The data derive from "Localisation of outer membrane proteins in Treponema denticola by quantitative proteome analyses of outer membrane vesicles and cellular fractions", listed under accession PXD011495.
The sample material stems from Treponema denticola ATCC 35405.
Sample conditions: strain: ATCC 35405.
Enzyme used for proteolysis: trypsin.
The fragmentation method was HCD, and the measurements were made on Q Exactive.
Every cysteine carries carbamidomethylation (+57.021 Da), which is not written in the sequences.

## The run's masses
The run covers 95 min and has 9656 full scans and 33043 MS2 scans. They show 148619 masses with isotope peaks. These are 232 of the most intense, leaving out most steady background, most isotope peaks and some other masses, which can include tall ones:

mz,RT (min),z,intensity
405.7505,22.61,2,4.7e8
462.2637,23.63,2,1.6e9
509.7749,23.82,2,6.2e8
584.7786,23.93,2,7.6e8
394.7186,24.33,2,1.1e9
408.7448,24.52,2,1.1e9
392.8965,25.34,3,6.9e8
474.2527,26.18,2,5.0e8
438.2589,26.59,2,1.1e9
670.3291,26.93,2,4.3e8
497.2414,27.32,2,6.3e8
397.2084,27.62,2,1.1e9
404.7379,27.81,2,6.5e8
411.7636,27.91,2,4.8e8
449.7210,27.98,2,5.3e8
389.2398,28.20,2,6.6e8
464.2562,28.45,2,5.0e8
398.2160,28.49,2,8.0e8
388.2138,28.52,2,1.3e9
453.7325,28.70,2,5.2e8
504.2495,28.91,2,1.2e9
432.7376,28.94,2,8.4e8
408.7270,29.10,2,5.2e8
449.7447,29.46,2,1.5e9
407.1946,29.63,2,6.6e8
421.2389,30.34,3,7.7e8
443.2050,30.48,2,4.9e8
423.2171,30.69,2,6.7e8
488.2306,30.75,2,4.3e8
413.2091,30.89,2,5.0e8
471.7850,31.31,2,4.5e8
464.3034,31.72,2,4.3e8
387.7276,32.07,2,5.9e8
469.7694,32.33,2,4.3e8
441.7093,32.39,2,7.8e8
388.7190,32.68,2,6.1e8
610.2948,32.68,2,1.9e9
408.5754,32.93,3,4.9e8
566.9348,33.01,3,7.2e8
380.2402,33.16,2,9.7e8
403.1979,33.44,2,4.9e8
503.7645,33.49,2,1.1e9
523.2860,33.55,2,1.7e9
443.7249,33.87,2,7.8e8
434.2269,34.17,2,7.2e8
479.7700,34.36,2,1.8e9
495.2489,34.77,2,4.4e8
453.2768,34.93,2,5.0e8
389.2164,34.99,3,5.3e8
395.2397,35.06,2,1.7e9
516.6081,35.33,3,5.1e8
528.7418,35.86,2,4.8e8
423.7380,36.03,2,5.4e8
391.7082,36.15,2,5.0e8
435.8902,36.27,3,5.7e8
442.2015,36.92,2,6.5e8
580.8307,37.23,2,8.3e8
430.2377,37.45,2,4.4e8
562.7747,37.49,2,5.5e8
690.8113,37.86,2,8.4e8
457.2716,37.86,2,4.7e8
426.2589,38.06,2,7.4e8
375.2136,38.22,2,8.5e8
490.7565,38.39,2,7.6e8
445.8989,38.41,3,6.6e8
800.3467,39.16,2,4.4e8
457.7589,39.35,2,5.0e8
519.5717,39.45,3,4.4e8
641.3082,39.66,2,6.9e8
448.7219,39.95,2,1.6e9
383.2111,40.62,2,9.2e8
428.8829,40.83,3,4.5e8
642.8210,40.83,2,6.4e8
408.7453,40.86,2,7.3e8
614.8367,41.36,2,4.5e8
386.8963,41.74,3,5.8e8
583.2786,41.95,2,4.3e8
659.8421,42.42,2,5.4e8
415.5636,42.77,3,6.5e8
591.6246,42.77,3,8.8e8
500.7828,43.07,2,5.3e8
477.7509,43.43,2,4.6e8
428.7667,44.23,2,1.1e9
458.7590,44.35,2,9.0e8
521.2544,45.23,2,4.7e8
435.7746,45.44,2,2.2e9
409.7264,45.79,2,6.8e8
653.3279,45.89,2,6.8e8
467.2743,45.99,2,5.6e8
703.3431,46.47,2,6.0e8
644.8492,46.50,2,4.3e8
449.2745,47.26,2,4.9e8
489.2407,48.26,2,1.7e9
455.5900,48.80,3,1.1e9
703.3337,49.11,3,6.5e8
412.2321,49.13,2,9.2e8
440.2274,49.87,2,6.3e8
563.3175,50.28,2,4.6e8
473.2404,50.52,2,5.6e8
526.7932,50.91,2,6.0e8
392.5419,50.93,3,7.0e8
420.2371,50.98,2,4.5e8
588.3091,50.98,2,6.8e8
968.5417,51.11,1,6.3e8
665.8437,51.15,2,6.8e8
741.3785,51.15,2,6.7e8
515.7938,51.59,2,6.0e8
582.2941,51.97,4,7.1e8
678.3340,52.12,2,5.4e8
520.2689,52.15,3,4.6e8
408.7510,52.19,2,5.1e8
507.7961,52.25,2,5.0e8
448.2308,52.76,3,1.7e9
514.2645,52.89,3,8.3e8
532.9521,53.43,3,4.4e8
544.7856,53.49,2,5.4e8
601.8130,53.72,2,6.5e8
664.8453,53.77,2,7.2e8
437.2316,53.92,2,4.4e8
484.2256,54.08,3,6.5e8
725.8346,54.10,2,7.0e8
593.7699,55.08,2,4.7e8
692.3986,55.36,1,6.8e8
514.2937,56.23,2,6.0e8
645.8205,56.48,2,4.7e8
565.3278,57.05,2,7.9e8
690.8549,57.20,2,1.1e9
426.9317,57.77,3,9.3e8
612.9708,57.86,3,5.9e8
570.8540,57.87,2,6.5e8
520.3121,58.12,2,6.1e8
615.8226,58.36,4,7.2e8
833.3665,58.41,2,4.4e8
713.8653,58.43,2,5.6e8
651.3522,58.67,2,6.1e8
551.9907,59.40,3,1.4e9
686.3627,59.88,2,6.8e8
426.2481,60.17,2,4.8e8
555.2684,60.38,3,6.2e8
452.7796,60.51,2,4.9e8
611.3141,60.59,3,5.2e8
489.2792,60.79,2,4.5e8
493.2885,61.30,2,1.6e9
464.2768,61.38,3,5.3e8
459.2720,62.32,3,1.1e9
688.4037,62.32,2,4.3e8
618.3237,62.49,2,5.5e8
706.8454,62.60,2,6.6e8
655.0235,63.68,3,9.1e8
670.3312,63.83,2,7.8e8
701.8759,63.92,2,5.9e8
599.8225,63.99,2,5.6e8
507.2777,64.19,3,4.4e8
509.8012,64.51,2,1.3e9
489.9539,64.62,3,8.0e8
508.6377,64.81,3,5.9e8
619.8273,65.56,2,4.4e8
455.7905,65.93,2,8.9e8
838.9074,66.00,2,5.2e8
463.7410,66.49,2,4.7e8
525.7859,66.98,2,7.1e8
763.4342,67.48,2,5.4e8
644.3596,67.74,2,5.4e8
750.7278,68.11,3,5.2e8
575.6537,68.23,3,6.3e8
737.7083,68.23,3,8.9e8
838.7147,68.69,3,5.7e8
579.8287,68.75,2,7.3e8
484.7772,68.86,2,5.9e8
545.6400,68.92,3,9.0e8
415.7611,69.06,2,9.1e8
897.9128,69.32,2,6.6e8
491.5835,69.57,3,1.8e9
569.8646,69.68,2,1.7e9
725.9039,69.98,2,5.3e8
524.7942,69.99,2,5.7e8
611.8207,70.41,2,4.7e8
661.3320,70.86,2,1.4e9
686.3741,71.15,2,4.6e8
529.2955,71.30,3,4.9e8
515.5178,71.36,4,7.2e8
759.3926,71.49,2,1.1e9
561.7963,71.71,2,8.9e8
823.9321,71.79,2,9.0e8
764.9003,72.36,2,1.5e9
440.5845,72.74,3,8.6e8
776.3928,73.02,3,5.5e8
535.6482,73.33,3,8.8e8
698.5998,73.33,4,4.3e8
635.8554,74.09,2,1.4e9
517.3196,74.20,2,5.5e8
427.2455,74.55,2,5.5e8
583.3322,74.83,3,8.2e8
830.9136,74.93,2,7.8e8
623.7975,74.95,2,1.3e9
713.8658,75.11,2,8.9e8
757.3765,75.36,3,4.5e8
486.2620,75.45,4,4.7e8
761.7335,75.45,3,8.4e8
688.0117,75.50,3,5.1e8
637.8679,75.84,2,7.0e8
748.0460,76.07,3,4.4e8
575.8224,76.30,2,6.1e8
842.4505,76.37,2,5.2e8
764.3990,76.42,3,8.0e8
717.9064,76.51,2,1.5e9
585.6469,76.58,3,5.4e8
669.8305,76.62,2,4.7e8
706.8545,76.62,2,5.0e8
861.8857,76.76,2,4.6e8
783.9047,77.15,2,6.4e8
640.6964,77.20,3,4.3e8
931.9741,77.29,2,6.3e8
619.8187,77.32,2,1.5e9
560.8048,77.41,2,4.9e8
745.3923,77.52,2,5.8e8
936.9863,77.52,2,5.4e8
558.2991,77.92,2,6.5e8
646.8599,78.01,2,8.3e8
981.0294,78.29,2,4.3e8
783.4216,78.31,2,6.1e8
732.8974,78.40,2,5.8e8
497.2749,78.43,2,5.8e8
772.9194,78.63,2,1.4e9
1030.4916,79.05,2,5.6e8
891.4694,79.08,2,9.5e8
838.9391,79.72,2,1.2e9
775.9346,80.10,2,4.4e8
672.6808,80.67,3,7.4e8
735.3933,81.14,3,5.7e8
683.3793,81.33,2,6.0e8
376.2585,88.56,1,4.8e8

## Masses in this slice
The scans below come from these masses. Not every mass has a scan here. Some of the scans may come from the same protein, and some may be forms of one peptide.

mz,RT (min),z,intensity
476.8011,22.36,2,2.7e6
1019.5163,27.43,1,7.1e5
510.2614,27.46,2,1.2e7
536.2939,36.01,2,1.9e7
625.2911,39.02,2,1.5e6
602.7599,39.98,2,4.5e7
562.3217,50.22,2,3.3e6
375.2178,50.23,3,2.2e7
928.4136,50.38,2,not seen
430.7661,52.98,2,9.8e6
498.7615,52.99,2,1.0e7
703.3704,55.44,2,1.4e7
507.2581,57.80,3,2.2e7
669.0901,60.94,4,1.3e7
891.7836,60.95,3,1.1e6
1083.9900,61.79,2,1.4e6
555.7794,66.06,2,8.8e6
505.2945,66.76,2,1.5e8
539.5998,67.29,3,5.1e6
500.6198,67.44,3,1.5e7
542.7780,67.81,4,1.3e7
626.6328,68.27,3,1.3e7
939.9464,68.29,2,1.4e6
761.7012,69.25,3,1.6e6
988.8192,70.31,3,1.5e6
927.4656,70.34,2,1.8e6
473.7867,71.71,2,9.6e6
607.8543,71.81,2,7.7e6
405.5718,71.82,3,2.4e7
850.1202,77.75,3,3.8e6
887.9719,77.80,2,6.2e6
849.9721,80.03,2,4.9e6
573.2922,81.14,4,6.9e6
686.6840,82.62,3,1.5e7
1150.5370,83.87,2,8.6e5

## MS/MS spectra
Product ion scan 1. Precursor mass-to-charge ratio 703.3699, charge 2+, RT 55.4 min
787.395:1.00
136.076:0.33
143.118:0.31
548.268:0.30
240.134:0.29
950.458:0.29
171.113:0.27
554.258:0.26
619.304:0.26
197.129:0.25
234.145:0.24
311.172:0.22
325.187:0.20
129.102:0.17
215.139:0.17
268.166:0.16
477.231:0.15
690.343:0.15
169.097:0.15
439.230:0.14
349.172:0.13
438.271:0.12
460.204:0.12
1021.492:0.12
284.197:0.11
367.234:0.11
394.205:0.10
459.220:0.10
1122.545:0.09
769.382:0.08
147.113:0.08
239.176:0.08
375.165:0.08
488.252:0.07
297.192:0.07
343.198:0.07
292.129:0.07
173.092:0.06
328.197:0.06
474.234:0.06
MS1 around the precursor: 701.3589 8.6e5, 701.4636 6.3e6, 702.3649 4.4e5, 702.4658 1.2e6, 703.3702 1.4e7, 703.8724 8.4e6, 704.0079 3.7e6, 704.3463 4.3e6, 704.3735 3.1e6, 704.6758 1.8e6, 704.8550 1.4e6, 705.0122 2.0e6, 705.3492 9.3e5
Ranked matches:
* GLLTAYPAAAQDSK (99%)
Explained peaks: 129.102 y_1-H2O, 136.076 imm. Y, 143.118 a_2, 147.113 y_1, 169.097 internal-PA, 171.113 b_2, 173.092 internal-TA, 197.129 internal-LT-H2O, 215.139 internal-LT, 234.145 y_2, 240.134 internal-PAA, 284.197 b_3, 311.172 internal-PAAA, 349.172 y_3, 367.234 b_4-H2O, 394.205 y_8(2+), 438.271 b_5-H2O, 439.230 internal-PAAAQ, 459.220 y_4-H2O, 460.204 y_4-NH3, 477.231 y_4, 548.268 y_5, 554.258 internal-PAAAQD, 619.304 y_6, 690.343 y_7, 769.382 y_8-H2O, 787.395 y_8, 950.458 y_9, 1021.492 y_10, 1122.545 y_11

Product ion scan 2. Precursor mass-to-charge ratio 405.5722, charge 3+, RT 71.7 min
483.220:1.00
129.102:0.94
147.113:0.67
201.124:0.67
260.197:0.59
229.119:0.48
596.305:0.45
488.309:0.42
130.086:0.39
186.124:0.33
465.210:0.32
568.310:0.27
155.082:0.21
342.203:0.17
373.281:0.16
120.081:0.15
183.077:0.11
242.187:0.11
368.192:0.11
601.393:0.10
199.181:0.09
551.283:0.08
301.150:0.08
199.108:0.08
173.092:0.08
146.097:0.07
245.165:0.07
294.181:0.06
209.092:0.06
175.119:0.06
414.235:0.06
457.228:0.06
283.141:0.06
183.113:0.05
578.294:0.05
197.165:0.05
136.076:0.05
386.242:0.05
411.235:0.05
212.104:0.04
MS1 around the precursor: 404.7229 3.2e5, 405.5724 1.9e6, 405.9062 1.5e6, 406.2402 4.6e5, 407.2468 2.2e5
Ranked matches:
* EAGKDLLDILK (99%)
Explained peaks: 129.102 y_1-H2O, 130.086 y_1-NH3, 147.113 y_1, 173.092 a_2, 183.077 b_2-H2O, 186.124 internal-GK, 201.124 internal-DL-CO, 229.119 internal-DL, 242.187 y_2-H2O, 260.197 y_2, 301.150 internal-GKD, 342.203 internal-DLL, 368.192 b_4-H2O, 373.281 y_3, 414.235 internal-GKDL, 457.228 internal-DLLD, 483.220 b_5-H2O, 488.309 y_4, 596.305 b_6-H2O, 601.393 y_5

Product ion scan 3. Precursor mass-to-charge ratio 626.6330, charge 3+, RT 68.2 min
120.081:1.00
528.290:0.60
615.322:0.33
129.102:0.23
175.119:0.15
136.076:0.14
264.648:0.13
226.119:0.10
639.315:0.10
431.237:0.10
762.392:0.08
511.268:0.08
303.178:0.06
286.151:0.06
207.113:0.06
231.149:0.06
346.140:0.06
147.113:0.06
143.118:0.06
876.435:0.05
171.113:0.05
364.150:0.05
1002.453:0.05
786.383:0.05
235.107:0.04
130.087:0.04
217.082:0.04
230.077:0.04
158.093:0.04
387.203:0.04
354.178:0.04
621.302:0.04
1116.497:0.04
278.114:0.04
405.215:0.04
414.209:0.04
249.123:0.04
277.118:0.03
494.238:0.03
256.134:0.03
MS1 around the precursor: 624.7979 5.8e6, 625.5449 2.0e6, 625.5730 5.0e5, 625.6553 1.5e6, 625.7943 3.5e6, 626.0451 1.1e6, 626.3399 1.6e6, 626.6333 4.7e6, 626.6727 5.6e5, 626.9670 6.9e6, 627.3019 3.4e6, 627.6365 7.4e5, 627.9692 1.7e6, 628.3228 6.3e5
Ranked matches:
* KFESFFTDNFSPQQR (99%)
Explained peaks: 120.081 imm. F, 158.093 y_1-NH3, 175.119 y_1, 207.113 internal-SF-CO, 217.082 internal-ES, 226.119 internal-PQ, 230.077 internal-DN, 235.107 internal-SF, 249.123 internal-FT, 256.134 y_4-NH3(2+), 264.648 y_4(2+), 277.118 internal-FE, 286.151 y_2-NH3, 303.178 y_2, 346.140 internal-FES-H2O, 354.178 internal-PQQ, 364.150 internal-FES, 387.203 b_3-H2O, 405.215 b_3, 414.209 y_3-NH3, 431.237 y_3, 511.268 y_4-NH3, 528.290 y_4, 615.322 y_5, 621.302 b_5-H2O, 639.315 b_5, 762.392 y_6, 786.383 b_6, 876.435 y_7, 1002.453 b_8, 1116.497 b_9

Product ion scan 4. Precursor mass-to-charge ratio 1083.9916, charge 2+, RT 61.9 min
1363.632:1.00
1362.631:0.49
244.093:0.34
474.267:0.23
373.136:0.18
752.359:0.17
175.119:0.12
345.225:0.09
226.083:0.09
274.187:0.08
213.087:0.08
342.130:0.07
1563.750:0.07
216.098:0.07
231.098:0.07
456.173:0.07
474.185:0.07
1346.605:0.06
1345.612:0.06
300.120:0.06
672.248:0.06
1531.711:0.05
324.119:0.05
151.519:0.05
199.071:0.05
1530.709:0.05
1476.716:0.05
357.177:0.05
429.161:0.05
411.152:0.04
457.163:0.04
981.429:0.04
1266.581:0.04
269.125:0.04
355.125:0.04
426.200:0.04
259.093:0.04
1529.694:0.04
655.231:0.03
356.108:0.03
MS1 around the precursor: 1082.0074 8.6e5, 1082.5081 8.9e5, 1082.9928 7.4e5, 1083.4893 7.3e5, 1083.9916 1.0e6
Ranked matches:
* NEETESIPGNINDYDEAVR picked at isotope +2 (75%)
* NEETESIPGN[+0.9840]INDYDEAVR picked at isotope +1 (20%)
Explained peaks, assuming the first: 175.119 y_1, 213.087 internal-ET-H2O, 216.098 a_2, 226.083 b_2-H2O, 231.098 internal-ET, 244.093 b_2, 259.093 internal-EE, 269.125 internal-PGN, 274.187 y_2, 345.225 y_3, 355.125 b_3-H2O, 356.108 b_3-NH3, 373.136 b_3, 456.173 b_4-H2O, 474.185 b_4, 474.267 y_4, 672.248 b_6-H2O, 752.359 y_6, 981.429 y_8, 1345.612 y_12-NH3, 1346.605 y_12-NH3 M+1, 1362.631 y_12, 1363.632 y_12 M+1

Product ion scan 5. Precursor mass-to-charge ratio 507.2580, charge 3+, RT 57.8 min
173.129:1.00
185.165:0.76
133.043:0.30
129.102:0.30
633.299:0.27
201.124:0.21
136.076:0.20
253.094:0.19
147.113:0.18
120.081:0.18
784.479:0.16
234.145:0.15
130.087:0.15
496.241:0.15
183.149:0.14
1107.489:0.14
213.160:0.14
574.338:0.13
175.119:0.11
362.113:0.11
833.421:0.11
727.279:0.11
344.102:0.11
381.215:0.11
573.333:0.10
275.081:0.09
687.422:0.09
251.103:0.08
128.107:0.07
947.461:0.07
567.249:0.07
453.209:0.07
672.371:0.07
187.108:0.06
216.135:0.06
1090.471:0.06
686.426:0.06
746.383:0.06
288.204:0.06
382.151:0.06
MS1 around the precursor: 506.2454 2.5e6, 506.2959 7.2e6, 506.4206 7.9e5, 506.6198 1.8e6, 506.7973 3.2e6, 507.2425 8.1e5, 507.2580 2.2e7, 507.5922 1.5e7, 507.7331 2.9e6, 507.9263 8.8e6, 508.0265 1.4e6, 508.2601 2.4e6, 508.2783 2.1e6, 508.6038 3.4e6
Ranked matches:
* IVSICNSLHDFSK (99%)
Explained peaks: 120.081 imm. F, 129.102 y_1-H2O, 130.087 y_1-NH3, 133.043 imm. C(cam), 147.113 y_1, 185.165 a_2, 213.160 b_2, 216.135 y_2-H2O, 234.145 y_2, 344.102 internal-CNS-H2O, 362.113 internal-CNS, 381.215 y_3, 453.209 internal-SLHD, 496.241 y_4, 633.299 y_5, 746.383 y_6, 833.421 y_7, 947.461 y_8, 1090.471 y_9-NH3, 1107.489 y_9

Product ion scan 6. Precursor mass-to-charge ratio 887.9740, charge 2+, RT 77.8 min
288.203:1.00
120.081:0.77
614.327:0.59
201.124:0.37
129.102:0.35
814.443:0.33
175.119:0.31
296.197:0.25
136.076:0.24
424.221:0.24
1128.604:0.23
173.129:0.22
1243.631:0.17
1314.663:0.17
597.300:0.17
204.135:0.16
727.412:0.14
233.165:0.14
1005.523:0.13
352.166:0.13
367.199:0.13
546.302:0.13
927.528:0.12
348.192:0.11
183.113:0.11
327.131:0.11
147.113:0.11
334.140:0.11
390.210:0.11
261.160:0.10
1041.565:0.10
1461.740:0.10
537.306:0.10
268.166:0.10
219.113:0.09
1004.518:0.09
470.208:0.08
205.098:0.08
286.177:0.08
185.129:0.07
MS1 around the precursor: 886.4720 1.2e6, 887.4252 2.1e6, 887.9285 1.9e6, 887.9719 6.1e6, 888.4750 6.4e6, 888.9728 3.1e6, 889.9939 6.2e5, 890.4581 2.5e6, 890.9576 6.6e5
Ranked matches:
* ISIFADSNLSLPNDLR (99%)
Explained peaks: 120.081 imm. F, 173.129 a_2, 175.119 y_1, 183.113 b_2-H2O, 201.124 b_2, 219.113 internal-FA, 233.165 internal-IF-CO, 261.160 internal-IF, 288.203 y_2, 296.197 b_3-H2O, 327.131 internal-PND, 334.140 internal-FAD, 348.192 internal-SIF, 597.300 y_5-NH3, 614.327 y_5, 727.412 y_6, 814.443 y_7, 927.528 y_8, 1041.565 y_9, 1128.604 y_10, 1243.631 y_11, 1314.663 y_12, 1461.740 y_13

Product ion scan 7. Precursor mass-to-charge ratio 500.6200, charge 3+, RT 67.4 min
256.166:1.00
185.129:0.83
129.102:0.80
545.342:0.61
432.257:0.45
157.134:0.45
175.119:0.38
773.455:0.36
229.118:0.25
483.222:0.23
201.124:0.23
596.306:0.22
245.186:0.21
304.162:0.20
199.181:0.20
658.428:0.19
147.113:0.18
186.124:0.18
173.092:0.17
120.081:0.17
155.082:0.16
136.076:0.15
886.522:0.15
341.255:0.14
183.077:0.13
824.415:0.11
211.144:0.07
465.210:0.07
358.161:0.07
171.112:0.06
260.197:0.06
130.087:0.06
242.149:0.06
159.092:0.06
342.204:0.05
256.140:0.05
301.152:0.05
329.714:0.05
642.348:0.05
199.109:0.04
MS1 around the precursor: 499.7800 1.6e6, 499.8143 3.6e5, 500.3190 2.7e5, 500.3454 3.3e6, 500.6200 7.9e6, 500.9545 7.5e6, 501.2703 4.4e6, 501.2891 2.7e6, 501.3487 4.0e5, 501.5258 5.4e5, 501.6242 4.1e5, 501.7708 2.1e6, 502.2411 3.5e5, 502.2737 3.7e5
Compared with scan 2, the neutral mass is about 285.14 Da heavier. Shifted by that mass: scan 2's y_1 to 432.257 (y_3 here), y_2 to 545.342 (y_4 here), y_3 to 658.428 (y_5 here), y_4 to 773.455 (y_6 here).
Ranked matches:
* EAGKDLLDILKER (99%)
Explained peaks: 173.092 a_2, 175.119 y_1, 183.077 b_2-H2O, 301.152 internal-GKD, 304.162 y_2, 329.714 y_5(2+), 342.204 internal-DLL, 432.257 y_3, 483.222 b_5-H2O, 545.342 y_4, 596.306 b_6-H2O, 658.428 y_5, 773.455 y_6, 824.415 b_8-H2O

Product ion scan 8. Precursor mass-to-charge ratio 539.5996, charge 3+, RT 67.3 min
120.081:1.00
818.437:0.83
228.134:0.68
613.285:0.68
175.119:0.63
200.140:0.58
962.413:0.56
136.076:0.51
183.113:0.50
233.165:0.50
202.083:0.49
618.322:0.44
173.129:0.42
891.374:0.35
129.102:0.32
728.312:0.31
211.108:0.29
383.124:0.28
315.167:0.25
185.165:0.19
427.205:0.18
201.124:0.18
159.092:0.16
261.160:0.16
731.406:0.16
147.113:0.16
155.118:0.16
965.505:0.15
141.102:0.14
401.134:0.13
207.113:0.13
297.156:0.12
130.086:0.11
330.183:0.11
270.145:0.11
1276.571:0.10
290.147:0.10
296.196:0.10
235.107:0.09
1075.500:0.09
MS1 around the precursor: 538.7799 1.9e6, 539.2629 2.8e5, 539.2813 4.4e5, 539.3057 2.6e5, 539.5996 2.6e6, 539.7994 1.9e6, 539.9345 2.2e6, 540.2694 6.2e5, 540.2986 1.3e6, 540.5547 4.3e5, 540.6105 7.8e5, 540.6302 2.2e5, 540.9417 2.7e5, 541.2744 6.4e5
Ranked matches:
* LNISNIAYDWHDR (99%)
Explained peaks: 136.076 imm. Y, 159.092 imm. W, 173.129 internal-IS-CO, 175.119 y_1, 183.113 internal-IS-H2O, 200.140 a_2, 201.124 internal-IS, 202.083 internal-SN, 207.113 internal-AY-CO, 211.108 b_2-NH3, 228.134 b_2, 235.107 internal-AY, 290.147 y_2, 297.156 internal-NIS-H2O, 315.167 internal-NIS, 427.205 y_3, 613.285 y_4, 728.312 y_5, 891.374 y_6, 962.413 y_7, 1075.500 y_8, 1276.571 y_10

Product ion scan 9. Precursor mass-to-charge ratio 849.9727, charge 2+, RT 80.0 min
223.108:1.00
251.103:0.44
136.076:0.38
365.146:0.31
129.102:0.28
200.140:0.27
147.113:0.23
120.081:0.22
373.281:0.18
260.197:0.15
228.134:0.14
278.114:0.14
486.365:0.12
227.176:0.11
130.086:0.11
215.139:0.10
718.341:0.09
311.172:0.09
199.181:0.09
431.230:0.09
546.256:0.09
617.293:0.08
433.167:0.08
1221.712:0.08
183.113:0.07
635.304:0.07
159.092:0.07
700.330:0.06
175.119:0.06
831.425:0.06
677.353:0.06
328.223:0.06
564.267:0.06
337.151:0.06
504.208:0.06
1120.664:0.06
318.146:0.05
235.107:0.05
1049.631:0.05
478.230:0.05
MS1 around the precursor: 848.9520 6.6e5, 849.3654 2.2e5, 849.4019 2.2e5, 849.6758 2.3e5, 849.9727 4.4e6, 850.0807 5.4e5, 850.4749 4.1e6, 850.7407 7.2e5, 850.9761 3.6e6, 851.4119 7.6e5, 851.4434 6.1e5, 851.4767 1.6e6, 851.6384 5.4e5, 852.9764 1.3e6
Ranked matches:
* SYNLTADSFTLILLK (99%)
Explained peaks: 120.081 imm. F, 129.102 y_1-H2O, 130.086 y_1-NH3, 136.076 imm. Y, 147.113 y_1, 199.181 internal-LI-CO, 200.140 internal-NL-CO, 215.139 internal-LT, 223.108 a_2, 227.176 internal-LI, 228.134 internal-NL, 235.107 internal-SF, 251.103 b_2, 260.197 y_2, 278.114 internal-YN, 328.223 internal-TLI, 337.151 a_3, 365.146 b_3, 373.281 y_3, 478.230 b_4, 486.365 y_4, 1049.631 y_9, 1120.664 y_10, 1221.712 y_11

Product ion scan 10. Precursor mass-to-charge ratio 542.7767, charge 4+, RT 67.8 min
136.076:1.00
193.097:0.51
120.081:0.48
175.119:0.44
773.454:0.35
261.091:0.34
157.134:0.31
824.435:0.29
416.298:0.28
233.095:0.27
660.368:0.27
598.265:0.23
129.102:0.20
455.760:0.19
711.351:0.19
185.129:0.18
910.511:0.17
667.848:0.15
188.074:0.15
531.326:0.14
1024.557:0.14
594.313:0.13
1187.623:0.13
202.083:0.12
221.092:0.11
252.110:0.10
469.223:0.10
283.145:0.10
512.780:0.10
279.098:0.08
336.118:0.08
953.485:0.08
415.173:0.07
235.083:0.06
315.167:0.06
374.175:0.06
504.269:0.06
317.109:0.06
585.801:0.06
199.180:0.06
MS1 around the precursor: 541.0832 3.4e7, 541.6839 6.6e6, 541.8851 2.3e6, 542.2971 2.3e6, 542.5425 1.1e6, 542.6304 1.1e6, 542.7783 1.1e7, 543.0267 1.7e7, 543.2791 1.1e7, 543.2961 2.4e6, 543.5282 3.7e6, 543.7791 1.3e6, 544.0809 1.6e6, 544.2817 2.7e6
Ranked matches:
* LAGYDSNLFYNHLEDLKR (99%)
Explained peaks: 120.081 imm. F, 136.076 imm. Y, 157.134 a_2, 175.119 y_1, 185.129 b_2, 193.097 internal-GY-CO, 202.083 internal-SN, 221.092 internal-GY, 252.110 internal-NH, 279.098 internal-YD, 315.167 internal-SNL, 317.109 internal-DSN, 336.118 internal-GYD, 415.173 internal-YNH, 416.298 y_3, 455.760 y_7(2+), 504.269 y_8-NH3(2+), 512.780 y_8(2+), 531.326 y_4, 585.801 y_9-NH3(2+), 594.313 y_9(2+), 660.368 y_5, 667.848 y_10(2+), 773.454 y_6, 910.511 y_7, 1024.557 y_8, 1187.623 y_9

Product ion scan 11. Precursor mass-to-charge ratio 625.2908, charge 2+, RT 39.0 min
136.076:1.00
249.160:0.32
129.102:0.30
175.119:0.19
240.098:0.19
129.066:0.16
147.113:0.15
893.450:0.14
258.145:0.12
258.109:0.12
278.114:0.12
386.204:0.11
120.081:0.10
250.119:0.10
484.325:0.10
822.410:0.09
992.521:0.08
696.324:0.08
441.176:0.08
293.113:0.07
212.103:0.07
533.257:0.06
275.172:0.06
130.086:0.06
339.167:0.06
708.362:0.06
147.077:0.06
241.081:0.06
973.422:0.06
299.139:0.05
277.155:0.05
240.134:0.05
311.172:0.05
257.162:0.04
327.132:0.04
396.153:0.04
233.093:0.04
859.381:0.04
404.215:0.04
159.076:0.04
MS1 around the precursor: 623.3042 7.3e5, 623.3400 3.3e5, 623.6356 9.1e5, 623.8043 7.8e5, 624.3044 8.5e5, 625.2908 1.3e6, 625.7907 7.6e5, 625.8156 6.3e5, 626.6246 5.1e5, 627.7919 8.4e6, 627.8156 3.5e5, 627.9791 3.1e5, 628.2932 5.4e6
Ranked matches: no peptide assigned

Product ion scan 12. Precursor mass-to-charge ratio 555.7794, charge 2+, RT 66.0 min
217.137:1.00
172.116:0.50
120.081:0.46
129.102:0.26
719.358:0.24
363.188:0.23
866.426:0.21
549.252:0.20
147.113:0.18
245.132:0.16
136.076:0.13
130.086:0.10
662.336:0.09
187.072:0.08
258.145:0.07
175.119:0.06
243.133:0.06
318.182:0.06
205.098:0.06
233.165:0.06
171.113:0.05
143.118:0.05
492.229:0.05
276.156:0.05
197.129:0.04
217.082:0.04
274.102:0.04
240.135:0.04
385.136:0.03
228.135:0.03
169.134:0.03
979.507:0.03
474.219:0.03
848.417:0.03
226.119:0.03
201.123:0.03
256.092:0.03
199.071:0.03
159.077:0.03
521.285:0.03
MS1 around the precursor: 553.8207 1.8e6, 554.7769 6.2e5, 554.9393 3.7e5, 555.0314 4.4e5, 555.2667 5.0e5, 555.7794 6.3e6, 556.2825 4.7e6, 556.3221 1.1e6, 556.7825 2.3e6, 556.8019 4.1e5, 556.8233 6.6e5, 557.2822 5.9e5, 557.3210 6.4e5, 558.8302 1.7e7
Ranked matches:
* MLFGLGESEK (99%)
Explained peaks: 120.081 imm. F, 129.102 y_1-H2O, 130.086 y_1-NH3, 143.118 internal-GL-CO, 147.113 y_1, 159.077 internal-GE-CO, 171.113 internal-GL, 187.072 internal-GE, 199.071 internal-ES-H2O, 205.098 internal-FG, 217.082 internal-ES, 217.137 a_2, 228.135 internal-GLG, 245.132 b_2, 256.092 internal-GES-H2O, 258.145 y_2-H2O, 274.102 internal-GES, 276.156 y_2, 318.182 internal-LFG, 363.188 y_3, 474.219 y_4-H2O, 492.229 y_4, 549.252 y_5, 662.336 y_6, 719.358 y_7, 848.417 y_8-H2O, 866.426 y_8, 979.507 y_9

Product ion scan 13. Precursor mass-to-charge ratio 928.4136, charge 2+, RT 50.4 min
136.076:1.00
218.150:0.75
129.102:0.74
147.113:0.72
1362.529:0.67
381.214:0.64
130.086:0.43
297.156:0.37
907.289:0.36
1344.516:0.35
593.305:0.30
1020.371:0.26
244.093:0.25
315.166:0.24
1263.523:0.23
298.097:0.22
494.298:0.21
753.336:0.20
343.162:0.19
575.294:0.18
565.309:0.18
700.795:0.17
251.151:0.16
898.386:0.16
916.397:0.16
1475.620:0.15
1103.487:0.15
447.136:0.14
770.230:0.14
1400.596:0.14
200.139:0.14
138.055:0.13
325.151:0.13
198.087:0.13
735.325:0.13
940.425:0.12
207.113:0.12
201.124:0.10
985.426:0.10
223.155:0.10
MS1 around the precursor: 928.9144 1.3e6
Ranked matches:
* EGGVLHCYSEDDIYAK (99%)
Explained peaks: 129.102 y_1-H2O, 130.086 y_1-NH3, 136.076 imm. Y, 147.113 y_1, 200.139 y_2-H2O, 201.124 y_2-NH3, 218.150 y_2, 223.155 internal-LH-CO, 244.093 b_3, 251.151 internal-LH, 298.097 internal-HC, 315.166 a_4, 325.151 b_4-H2O, 343.162 b_4, 381.214 y_3, 447.136 internal-SEDD, 494.298 y_4, 565.309 a_6, 575.294 b_6-H2O, 593.305 b_6, 700.795 y_11(2+), 735.325 b_7-H2O, 753.336 b_7, 898.386 b_8-H2O, 916.397 b_8, 940.425 y_8, 985.426 b_9-H2O, 1103.487 y_9, 1263.523 y_10, 1344.516 b_12-H2O, 1362.529 b_12, 1475.620 b_13

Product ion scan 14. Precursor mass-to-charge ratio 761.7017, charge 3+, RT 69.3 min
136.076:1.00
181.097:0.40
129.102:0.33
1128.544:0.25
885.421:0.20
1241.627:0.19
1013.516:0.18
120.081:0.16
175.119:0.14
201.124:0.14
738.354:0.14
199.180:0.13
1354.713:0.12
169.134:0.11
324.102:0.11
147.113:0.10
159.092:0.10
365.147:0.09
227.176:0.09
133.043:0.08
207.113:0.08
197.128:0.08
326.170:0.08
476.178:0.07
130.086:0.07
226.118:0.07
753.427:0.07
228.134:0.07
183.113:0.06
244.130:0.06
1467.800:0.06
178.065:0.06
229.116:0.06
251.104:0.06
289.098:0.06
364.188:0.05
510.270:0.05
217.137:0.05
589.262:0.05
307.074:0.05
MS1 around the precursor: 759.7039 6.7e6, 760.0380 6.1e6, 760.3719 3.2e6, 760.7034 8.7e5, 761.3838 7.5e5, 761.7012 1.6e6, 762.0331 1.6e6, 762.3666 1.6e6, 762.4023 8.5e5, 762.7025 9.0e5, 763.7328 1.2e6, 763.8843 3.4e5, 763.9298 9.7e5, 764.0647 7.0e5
Ranked matches:
* YCQNSYLLIDKFNNYTAR (99%)
Explained peaks: 120.081 imm. F, 133.043 imm. C(cam), 136.076 imm. Y, 175.119 y_1, 199.180 internal-LL-CO, 227.176 internal-LL, 244.130 internal-DK, 251.104 internal-SY, 289.098 internal-CQ, 324.102 b_2, 364.188 internal-SYL, 365.147 internal-NSY, 510.270 y_4, 738.354 y_6, 885.421 y_7, 1013.516 y_8, 1128.544 y_9, 1241.627 y_10, 1354.713 y_11, 1467.800 y_12

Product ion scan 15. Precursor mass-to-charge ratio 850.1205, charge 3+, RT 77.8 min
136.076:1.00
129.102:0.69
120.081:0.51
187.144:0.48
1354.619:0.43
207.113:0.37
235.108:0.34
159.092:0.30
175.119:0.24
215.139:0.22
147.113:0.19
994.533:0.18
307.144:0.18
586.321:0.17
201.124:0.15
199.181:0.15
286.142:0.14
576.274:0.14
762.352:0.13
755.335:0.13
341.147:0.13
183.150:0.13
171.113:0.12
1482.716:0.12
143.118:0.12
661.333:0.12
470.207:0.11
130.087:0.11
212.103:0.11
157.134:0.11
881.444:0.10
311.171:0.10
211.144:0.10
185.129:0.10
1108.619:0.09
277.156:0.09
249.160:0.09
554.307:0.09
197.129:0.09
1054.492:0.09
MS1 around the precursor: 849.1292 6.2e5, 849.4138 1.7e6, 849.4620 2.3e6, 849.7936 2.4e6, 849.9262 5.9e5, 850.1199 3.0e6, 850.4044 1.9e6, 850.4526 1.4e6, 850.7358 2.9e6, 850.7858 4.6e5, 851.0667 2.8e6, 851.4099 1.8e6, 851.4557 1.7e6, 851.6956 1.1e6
Ranked matches:
* TIEESLKLPNVVAVGEIGLDYCK picked at isotope +1 (90%)
Explained peaks: 129.102 y_1-H2O, 130.087 y_1-NH3, 136.076 imm. Y, 147.113 y_1, 187.144 a_2, 197.129 b_2-H2O, 215.139 b_2, 286.142 internal-VGE, 307.144 y_2, 311.171 internal-PNV, 341.147 y_5-NH3(2+), 470.207 y_3, 554.307 b_10-H2O(2+), 755.335 y_6, 1054.492 y_9

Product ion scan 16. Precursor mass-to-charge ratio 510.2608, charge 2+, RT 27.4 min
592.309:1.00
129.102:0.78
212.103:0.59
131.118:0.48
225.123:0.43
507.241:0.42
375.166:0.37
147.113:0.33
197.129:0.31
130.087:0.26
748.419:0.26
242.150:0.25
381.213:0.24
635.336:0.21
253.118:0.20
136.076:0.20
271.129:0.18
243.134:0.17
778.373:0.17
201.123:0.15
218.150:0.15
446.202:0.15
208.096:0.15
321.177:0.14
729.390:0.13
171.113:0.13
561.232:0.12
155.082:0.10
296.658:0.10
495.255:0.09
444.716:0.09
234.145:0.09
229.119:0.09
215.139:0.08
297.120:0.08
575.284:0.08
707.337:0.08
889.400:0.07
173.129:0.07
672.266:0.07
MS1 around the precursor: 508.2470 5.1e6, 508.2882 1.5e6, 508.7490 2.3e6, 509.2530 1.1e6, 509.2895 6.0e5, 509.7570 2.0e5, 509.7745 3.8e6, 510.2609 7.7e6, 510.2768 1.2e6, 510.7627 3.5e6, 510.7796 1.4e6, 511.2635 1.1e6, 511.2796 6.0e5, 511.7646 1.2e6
Ranked matches:
* IQADPNYAK (99%)
Explained peaks: 129.102 y_1-H2O, 130.087 y_1-NH3, 136.076 imm. Y, 147.113 y_1, 201.123 y_2-NH3, 212.103 internal-PN, 218.150 y_2, 225.123 b_2-NH3, 242.150 b_2, 296.658 y_5(2+), 375.166 internal-PNY, 381.213 y_3, 444.716 y_8-H2O(2+), 446.202 internal-PNYA, 495.255 y_4, 575.284 y_5-NH3, 592.309 y_5, 707.337 y_6, 778.373 y_7, 889.400 y_8-NH3

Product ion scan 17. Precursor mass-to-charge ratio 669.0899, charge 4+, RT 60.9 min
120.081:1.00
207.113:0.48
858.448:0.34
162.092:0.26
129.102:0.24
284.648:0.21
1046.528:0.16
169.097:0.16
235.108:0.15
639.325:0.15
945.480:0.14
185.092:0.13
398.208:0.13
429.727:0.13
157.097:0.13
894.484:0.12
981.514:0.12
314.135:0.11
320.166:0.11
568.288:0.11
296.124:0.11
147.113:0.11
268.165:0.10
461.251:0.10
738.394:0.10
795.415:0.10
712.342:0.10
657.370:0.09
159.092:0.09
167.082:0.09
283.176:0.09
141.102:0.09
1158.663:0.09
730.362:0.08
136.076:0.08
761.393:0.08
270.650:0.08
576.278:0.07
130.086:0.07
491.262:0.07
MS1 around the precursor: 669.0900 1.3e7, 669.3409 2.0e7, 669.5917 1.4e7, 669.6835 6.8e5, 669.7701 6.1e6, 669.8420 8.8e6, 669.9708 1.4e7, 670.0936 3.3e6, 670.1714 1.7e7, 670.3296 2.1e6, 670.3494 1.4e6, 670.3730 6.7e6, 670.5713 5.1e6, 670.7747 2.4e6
Ranked matches:
* FSPAVYHAVGVSPSEVTSPGKDWQK (90%)
Explained peaks: 120.081 imm. F, 129.102 y_1-H2O, 130.086 y_1-NH3, 136.076 imm. Y, 141.102 internal-PA-CO, 147.113 y_1, 157.097 internal-VG, 159.092 imm. W, 167.082 internal-SP-H2O, 169.097 internal-PA, 185.092 internal-SP, 207.113 a_2, 235.108 b_2, 268.165 internal-PAV, 283.176 internal-PGK, 296.124 internal-PSE-H2O, 314.135 internal-PSE, 429.727 y_7(2+), 461.251 y_3, 568.288 internal-PAVYH, 576.278 y_4, 639.325 internal-PAVYHA, 712.342 internal-PGKDWQ, 761.393 y_6, 858.448 y_7, 945.480 y_8, 1046.528 y_9

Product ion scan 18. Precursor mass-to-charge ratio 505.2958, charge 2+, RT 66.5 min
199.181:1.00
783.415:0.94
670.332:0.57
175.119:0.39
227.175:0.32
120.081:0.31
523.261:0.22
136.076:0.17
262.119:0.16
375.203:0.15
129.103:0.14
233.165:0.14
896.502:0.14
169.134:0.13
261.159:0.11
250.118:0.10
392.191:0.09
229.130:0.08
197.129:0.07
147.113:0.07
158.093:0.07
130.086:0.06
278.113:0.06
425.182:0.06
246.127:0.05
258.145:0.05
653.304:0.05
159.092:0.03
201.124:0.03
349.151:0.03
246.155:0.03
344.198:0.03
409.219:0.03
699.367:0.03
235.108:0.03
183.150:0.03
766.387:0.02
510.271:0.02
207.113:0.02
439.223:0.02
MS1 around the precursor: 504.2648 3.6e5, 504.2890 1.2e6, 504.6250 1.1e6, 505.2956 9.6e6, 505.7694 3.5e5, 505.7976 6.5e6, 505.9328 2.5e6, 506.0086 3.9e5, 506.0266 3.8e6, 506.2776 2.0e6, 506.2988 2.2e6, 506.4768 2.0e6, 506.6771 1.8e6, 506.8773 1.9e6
Ranked matches:
* IIIFNYAR (99%)
Explained peaks: 120.081 imm. F, 136.076 imm. Y, 158.093 y_1-NH3, 175.119 y_1, 199.181 a_2, 207.113 internal-YA-CO, 227.175 b_2, 229.130 y_2-NH3, 233.165 internal-IF-CO, 235.108 internal-YA, 246.155 y_2, 250.118 internal-NY-CO, 261.159 internal-IF, 262.119 internal-FN, 278.113 internal-NY, 349.151 internal-NYA, 375.203 internal-IFN, 392.191 y_3-NH3, 409.219 y_3, 425.182 internal-FNY, 523.261 y_4, 653.304 y_5-NH3, 670.332 y_5, 766.387 y_6-NH3, 783.415 y_6, 896.502 y_7

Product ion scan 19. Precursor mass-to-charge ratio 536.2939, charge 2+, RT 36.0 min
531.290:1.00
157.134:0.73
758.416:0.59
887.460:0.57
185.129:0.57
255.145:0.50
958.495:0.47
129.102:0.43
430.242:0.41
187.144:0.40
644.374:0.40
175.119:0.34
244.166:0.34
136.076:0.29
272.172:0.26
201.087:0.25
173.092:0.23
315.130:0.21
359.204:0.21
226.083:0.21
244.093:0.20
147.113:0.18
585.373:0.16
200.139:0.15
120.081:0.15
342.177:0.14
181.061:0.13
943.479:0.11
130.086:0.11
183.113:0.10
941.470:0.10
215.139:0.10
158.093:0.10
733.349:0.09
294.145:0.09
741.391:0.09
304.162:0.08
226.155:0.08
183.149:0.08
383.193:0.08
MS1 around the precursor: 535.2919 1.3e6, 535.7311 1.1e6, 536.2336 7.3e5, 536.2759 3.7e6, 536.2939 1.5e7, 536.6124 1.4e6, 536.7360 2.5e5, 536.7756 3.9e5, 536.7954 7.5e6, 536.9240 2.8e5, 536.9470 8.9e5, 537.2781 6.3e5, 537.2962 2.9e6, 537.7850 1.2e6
Ranked matches:
* IAENLTASPR (99%)
Explained peaks: 157.134 a_2, 158.093 y_1-NH3, 173.092 internal-TA, 175.119 y_1, 185.129 b_2, 187.144 internal-LT-CO, 201.087 internal-AE, 215.139 internal-LT, 226.083 internal-EN-H2O, 244.093 internal-EN, 255.145 y_2-NH3, 272.172 y_2, 315.130 internal-AEN, 342.177 y_3-NH3, 359.204 y_3, 430.242 y_4, 531.290 y_5, 644.374 y_6, 741.391 y_7-NH3, 758.416 y_7, 887.460 y_8, 941.470 y_9-NH3, 958.495 y_9

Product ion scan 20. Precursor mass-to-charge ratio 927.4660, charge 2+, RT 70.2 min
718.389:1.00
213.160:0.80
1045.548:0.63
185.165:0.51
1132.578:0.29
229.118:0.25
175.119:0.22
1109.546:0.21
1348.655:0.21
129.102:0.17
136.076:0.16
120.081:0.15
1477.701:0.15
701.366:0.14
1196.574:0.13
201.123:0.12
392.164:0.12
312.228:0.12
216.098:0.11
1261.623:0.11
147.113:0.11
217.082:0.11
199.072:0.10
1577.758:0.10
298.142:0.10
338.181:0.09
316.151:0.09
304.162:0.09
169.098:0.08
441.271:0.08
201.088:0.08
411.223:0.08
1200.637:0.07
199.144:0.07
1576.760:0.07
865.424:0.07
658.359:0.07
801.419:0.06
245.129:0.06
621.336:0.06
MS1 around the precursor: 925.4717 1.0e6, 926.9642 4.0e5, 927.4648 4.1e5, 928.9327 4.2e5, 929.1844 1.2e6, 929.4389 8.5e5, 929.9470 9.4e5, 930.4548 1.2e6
Ranked matches:
* IVVESESPFM[+15.9949]PPSVYR picked at isotope +1 (99%)
Explained peaks: 120.081 imm. F, 136.076 imm. Y, 175.119 y_1, 185.165 a_2, 199.072 internal-ES-H2O, 199.144 internal-VV, 201.123 internal-VE-CO, 213.160 b_2, 217.082 internal-ES, 229.118 internal-VE, 245.129 internal-PF, 298.142 internal-VES-H2O, 312.228 b_3, 316.151 internal-VES, 338.181 y_2, 392.164 internal-PFM[+15.9949], 441.271 b_4, 621.336 y_5, 701.366 y_6-NH3, 718.389 y_6, 865.424 y_7, 1045.548 y_9-CH4SO, 1109.546 y_9, 1132.578 y_10-CH4SO, 1196.574 y_10, 1261.623 y_11-CH4SO, 1348.655 y_12-CH4SO, 1477.701 y_13-CH4SO, 1576.760 y_14-CH4SO, 1577.758 y_14-CH4SO M+1

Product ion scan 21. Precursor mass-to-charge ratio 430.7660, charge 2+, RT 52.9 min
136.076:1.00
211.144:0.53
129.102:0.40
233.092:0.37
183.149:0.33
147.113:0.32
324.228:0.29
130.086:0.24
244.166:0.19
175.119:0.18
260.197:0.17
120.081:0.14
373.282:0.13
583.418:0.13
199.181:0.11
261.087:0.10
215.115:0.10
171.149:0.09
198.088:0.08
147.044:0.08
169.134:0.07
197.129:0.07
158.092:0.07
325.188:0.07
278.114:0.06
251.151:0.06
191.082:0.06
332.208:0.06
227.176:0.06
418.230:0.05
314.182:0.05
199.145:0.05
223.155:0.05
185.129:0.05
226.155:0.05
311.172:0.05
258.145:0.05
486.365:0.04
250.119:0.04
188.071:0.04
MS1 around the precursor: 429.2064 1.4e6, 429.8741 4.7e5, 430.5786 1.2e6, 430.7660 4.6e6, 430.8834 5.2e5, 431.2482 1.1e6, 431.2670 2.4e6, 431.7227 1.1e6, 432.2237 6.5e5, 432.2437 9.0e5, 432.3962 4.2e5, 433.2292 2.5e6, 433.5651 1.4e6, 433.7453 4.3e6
Ranked matches:
* YNPIILK (99%)
Explained peaks: 129.102 y_1-H2O, 130.086 y_1-NH3, 136.076 imm. Y, 147.113 y_1, 250.119 a_2, 260.197 y_2, 261.087 b_2-NH3, 278.114 b_2, 324.228 internal-PII, 325.188 internal-NPI, 373.282 y_3, 486.365 y_4, 583.418 y_5

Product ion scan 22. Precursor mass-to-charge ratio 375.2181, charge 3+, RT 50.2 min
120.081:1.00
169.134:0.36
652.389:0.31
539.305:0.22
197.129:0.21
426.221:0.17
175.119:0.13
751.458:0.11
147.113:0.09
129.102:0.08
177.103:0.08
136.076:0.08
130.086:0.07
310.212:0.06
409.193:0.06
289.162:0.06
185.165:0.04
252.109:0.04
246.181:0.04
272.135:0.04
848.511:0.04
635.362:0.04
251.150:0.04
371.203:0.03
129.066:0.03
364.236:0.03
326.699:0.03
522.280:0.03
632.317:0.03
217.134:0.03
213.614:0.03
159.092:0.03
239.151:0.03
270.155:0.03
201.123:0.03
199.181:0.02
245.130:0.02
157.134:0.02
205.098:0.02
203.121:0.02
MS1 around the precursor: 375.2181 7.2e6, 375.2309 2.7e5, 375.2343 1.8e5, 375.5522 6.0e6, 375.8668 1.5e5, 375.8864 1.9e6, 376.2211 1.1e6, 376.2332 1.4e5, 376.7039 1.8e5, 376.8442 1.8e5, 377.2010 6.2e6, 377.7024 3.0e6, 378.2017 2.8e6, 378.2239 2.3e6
Ranked matches:
* AGFPVIIHNR (99%)
Explained peaks: 120.081 imm. F, 129.066 b_2, 169.134 internal-PV-CO, 175.119 y_1, 177.103 internal-GF-CO, 197.129 internal-PV, 205.098 internal-GF, 213.614 y_3(2+), 217.134 internal-FP-CO, 245.130 internal-FP, 251.150 internal-IH, 252.109 internal-HN, 270.155 y_4(2+), 272.135 y_2-NH3, 289.162 y_2, 310.212 internal-PVI, 326.699 y_5(2+), 364.236 internal-IIH, 409.193 y_3-NH3, 426.221 y_3, 522.280 y_4-NH3, 539.305 y_4, 635.362 y_5-NH3, 652.389 y_5, 751.458 y_6, 848.511 y_7

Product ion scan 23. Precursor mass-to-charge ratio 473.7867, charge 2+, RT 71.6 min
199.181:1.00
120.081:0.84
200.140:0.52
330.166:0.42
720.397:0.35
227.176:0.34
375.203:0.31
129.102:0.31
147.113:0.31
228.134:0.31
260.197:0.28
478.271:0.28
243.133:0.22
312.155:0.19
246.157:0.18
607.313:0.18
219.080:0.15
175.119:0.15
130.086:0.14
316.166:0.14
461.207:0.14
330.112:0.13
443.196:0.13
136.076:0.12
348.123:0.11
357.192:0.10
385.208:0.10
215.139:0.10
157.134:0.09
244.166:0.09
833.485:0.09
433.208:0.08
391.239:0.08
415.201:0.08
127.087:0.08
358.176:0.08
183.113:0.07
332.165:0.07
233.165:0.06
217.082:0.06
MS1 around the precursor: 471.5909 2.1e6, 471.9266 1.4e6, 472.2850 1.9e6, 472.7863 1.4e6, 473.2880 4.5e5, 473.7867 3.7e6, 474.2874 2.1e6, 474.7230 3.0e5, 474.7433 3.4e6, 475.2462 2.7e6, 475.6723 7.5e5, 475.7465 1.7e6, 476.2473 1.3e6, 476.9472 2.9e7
Ranked matches:
* LLLESMIK (99%)
Explained peaks: 129.102 y_1-H2O, 130.086 y_1-NH3, 147.113 y_1, 199.181 a_2, 227.176 b_2, 260.197 y_2, 312.155 internal-LES-H2O, 330.112 internal-ESM-H2O, 330.166 internal-LES, 332.165 internal-SMI, 348.123 internal-ESM, 391.239 y_3, 461.207 internal-LESM, 478.271 y_4, 607.313 y_5, 720.397 y_6, 833.485 y_7

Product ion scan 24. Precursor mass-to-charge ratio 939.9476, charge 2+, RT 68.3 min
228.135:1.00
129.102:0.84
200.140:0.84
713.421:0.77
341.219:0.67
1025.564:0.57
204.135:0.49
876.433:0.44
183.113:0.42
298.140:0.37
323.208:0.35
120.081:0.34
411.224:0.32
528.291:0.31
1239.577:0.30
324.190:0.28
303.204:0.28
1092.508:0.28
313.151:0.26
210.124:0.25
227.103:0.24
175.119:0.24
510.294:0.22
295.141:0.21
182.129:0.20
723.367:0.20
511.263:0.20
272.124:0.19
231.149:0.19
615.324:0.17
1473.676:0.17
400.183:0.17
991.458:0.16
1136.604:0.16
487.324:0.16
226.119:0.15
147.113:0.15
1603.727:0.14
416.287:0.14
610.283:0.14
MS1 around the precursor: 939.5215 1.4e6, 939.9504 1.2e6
Ranked matches:
* KFESFFTDNFSPQQR picked at isotope +1 (99%)
Explained peaks: 120.081 imm. F, 175.119 y_1, 295.141 internal-SPQ-H2O, 313.151 internal-SPQ, 511.263 y_4-NH3, 528.291 y_4, 615.324 y_5, 876.433 y_7, 991.458 y_8, 1092.508 y_9, 1239.577 y_10, 1473.676 y_12

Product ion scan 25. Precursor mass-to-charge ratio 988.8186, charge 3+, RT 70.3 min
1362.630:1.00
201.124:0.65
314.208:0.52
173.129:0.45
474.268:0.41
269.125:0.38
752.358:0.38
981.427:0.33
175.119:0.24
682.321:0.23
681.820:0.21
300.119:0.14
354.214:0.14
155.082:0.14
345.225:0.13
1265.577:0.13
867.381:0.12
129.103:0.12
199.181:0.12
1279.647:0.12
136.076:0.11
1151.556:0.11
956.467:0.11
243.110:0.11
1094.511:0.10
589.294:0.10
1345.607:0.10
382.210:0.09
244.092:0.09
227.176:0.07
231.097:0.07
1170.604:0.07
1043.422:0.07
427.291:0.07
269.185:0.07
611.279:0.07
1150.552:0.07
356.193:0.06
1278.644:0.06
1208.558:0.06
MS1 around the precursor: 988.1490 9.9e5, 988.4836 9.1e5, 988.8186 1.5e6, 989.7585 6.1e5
Ranked matches:
* SLLIDQKNEETESIPGNINDYDEAVR picked at isotope +2 (99%)
Explained peaks: 136.076 imm. Y, 155.082 internal-PG, 173.129 a_2, 175.119 y_1, 199.181 internal-LL-CO, 201.124 b_2, 227.176 internal-LL, 231.097 internal-ET, 244.092 internal-DQ, 269.125 internal-PGN, 314.208 b_3, 345.225 y_3, 382.210 internal-IPGN, 427.291 b_4, 474.268 y_4, 589.294 y_5, 611.279 internal-PGNIND, 681.820 y_12(2+), 682.321 y_12(2+) M+1, 752.358 y_6, 867.381 y_7, 981.427 y_8, 1094.511 y_9, 1170.604 b_10, 1208.558 y_10, 1265.577 y_11, 1345.607 y_12-NH3, 1362.630 y_12

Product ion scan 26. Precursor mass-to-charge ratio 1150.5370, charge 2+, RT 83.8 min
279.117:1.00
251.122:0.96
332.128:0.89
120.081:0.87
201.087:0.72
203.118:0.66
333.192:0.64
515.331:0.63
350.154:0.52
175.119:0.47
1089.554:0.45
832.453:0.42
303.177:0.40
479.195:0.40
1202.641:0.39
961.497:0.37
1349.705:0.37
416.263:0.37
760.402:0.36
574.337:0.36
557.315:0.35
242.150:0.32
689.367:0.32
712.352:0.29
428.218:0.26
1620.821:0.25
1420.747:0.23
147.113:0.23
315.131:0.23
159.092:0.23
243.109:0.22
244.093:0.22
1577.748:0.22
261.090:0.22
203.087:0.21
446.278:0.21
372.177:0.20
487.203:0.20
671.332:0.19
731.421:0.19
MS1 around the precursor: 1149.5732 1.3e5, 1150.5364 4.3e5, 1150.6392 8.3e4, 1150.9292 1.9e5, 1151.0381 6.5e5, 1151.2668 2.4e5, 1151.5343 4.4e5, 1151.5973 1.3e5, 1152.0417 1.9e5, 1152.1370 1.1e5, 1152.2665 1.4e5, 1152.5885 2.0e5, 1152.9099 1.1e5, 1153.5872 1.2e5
Ranked matches:
* FMAEMLSMDIEELADQLWK (99%)
Explained peaks: 120.081 imm. F, 147.113 y_1, 159.092 imm. W, 201.087 internal-AE, 203.087 internal-MA, 242.150 internal-QL, 244.093 internal-DQ, 251.122 a_2, 261.090 internal-EM, 279.117 b_2, 315.131 internal-ADQ, 332.128 internal-MAE, 333.192 y_2, 350.154 b_3, 372.177 internal-IEE, 446.278 y_3, 479.195 b_4, 487.203 internal-DIEE, 557.315 y_4-NH3, 574.337 y_4, 671.332 y_11-H2O(2+), 689.367 y_5, 760.402 y_6, 1577.748 y_13

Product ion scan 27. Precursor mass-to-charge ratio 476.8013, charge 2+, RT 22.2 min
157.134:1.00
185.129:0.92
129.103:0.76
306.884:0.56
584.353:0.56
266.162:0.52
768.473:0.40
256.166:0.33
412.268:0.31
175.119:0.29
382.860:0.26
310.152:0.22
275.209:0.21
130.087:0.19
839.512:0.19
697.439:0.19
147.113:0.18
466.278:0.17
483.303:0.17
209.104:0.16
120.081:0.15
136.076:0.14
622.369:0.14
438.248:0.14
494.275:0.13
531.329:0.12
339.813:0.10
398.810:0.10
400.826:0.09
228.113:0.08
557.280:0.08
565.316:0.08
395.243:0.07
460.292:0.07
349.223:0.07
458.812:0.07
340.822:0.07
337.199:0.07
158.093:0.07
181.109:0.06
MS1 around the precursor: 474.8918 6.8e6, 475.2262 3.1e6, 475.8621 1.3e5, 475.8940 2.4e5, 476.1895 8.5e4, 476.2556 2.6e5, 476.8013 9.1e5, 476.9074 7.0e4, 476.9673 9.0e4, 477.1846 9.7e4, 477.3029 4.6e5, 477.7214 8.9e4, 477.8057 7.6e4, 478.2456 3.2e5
Ranked matches:
* LAAITAHKK (99%)
Explained peaks: 129.103 y_1-H2O, 130.087 y_1-NH3, 147.113 y_1, 157.134 a_2, 181.109 internal-AH-CO, 185.129 b_2, 209.104 internal-AH, 256.166 b_3, 266.162 internal-HK, 275.209 y_2, 310.152 internal-TAH, 337.199 internal-AHK, 349.223 y_6(2+), 395.243 y_3-NH3, 412.268 y_3, 438.248 internal-TAHK, 466.278 y_4-NH3, 483.303 y_4, 584.353 y_5, 697.439 y_6, 768.473 y_7, 839.512 y_8

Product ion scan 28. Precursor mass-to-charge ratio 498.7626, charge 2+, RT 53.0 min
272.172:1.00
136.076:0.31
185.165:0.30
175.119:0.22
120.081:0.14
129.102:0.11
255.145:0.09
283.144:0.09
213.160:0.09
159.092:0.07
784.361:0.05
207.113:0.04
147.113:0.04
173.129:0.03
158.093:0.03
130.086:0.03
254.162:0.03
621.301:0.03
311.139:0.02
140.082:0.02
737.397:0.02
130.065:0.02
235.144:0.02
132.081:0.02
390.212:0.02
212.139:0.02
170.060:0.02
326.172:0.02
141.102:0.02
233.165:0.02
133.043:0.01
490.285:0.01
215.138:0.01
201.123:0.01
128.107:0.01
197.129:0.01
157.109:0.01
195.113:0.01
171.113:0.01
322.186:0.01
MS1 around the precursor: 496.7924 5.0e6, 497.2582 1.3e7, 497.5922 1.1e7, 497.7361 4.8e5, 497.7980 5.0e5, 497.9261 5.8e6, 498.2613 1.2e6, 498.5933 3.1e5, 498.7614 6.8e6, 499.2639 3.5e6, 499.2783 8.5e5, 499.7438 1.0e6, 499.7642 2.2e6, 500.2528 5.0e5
Ranked matches:
* LVYFSDPR (65%)
Explained peaks: 120.081 imm. F, 136.076 imm. Y, 157.109 y_1-H2O, 158.093 y_1-NH3, 175.119 y_1, 185.165 a_2, 213.160 b_2, 254.162 y_2-H2O, 255.145 y_2-NH3, 272.172 y_2, 283.144 internal-YF-CO, 311.139 internal-YF, 621.301 y_5, 784.361 y_6

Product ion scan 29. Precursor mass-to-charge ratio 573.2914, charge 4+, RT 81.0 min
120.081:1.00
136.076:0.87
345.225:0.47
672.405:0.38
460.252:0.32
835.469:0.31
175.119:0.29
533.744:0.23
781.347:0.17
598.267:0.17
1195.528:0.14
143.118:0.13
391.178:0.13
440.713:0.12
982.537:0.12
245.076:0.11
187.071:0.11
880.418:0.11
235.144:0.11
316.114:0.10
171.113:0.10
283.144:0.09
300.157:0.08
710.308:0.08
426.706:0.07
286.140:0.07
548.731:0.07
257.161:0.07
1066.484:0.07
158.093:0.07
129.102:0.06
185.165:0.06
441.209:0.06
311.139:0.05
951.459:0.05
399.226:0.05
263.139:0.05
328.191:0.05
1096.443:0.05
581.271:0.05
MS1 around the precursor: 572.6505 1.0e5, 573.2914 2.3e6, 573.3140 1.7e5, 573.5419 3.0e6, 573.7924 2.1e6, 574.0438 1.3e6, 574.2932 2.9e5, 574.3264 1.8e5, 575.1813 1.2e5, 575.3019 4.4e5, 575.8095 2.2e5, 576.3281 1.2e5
Ranked matches:
* HKDEAEAVADEIFYVLDAVR (99%)
Explained peaks: 120.081 imm. F, 136.076 imm. Y, 143.118 internal-AV-CO, 158.093 y_1-NH3, 171.113 internal-AV, 175.119 y_1, 187.071 internal-AD, 235.144 internal-YV-CO, 245.076 internal-DE, 257.161 y_2-NH3, 263.139 internal-YV, 283.144 internal-FY-CO, 286.140 internal-VAD, 300.157 internal-EAV, 311.139 internal-FY, 316.114 internal-DEA, 328.191 y_6-NH3(2+), 345.225 y_3, 391.178 b_7(2+), 399.226 internal-VLDA, 440.713 b_8(2+), 460.252 y_4, 533.744 b_10(2+), 581.271 b_5, 598.267 b_11(2+), 672.405 y_6, 710.308 b_6, 781.347 b_7, 835.469 y_7, 880.418 b_8, 951.459 b_9, 982.537 y_8, 1066.484 b_10, 1195.528 b_11

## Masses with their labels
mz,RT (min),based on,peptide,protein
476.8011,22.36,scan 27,LAAITAHKK,Tetratricopeptide repeat protein (Q73MY4)
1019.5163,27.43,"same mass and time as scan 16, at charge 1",IQADPNYAK,Tetratricopeptide repeat protein (Q73MY4)
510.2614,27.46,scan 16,IQADPNYAK,Tetratricopeptide repeat protein (Q73MY4)
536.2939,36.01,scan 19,IAENLTASPR,Tetratricopeptide repeat protein (Q73MY4)
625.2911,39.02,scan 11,unassigned,-
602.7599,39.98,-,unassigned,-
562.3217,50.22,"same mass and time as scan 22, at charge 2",AGFPVIIHNR,"Hydrolase, TatD family (Q73J46)"
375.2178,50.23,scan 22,AGFPVIIHNR,"Hydrolase, TatD family (Q73J46)"
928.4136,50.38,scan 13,EGGVLHCYSEDDIYAK,"Hydrolase, TatD family (Q73J46)"
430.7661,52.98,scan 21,YNPIILK,Tetratricopeptide repeat protein (Q73MY4)
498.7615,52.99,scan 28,LVYFSDPR (uncertain),"Tetratricopeptide repeat protein (Q73MY4), if the peptide is right"
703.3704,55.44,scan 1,GLLTAYPAAAQDSK,Tetratricopeptide repeat protein (Q73MY4)
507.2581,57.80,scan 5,IVSICNSLHDFSK,"Hydrolase, TatD family (Q73J46)"
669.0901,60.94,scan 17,FSPAVYHAVGVSPSEVTSPGKDWQK,"Hydrolase, TatD family (Q73J46)"
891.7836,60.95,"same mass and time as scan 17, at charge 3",FSPAVYHAVGVSPSEVTSPGKDWQK,"Hydrolase, TatD family (Q73J46)"
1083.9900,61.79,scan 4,NEETESIPGNINDYDEAVR picked at isotope +2 (uncertain),Tetratricopeptide repeat protein (Q73MY4)
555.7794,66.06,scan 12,MLFGLGESEK,Tetratricopeptide repeat protein (Q73MY4)
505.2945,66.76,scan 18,IIIFNYAR,Tetratricopeptide repeat protein (Q73MY4)
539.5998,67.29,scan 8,LNISNIAYDWHDR,Uncharacterized protein (Q73LP8)
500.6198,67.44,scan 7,EAGKDLLDILKER,"Hydrolase, TatD family (Q73J46)"
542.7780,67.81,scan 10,LAGYDSNLFYNHLEDLKR,Tetratricopeptide repeat protein (Q73MY4)
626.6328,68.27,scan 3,KFESFFTDNFSPQQR,Tetratricopeptide repeat protein (Q73MY4)
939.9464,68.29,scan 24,KFESFFTDNFSPQQR picked at isotope +1,Tetratricopeptide repeat protein (Q73MY4)
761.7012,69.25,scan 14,YCQNSYLLIDKFNNYTAR,Uncharacterized protein (Q73LP8)
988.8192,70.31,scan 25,SLLIDQKNEETESIPGNINDYDEAVR picked at isotope +2,Tetratricopeptide repeat protein (Q73MY4)
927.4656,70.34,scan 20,IVVESESPFM[+15.9949]PPSVYR picked at isotope +1,"Hydrolase, TatD family (Q73J46)"
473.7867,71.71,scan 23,LLLESMIK,Tetratricopeptide repeat protein (Q73MY4)
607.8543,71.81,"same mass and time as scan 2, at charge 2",EAGKDLLDILK,"Hydrolase, TatD family (Q73J46)"
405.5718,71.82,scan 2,EAGKDLLDILK,"Hydrolase, TatD family (Q73J46)"
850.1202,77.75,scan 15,TIEESLKLPNVVAVGEIGLDYCK picked at isotope +1,"Hydrolase, TatD family (Q73J46)"
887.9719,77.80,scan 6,ISIFADSNLSLPNDLR,Tetratricopeptide repeat protein (Q73MY4)
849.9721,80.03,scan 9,SYNLTADSFTLILLK,Tetratricopeptide repeat protein (Q73MY4)
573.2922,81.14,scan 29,HKDEAEAVADEIFYVLDAVR,Tetratricopeptide repeat protein (Q73MY4)
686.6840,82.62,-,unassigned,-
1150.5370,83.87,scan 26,FMAEMLSMDIEELADQLWK,"Hydrolase, TatD family (Q73J46)"

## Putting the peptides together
- Scans 1, 3, 4, 6, 9, 10, 12, 16, 18, 19, 21, 23, 24, 25, 27 and 29: 15 peptides of Tetratricopeptide repeat protein (TDE_1372, Q73MY4). These scans cover residues 54-63, 112-168, 175-194, 224-232, 241-254, 269-294, 367-374, 395-412, 430-436 and 488-503 of its 554 residues. Scan 28 may belong here too.
- Scans 2, 5, 7, 13, 15, 17, 20, 22 and 26: 9 peptides of Hydrolase, TatD family (TDE_2730, Q73J46). These scans cover residues 35-47, 54-101, 123-145, 149-164, 199-214 and 229-247 of its 257 residues.
- Scans 8 and 14: 2 peptides of Uncharacterized protein (TDE_1792, Q73LP8). These scans cover residues 55-67 and 168-185 of its 294 residues.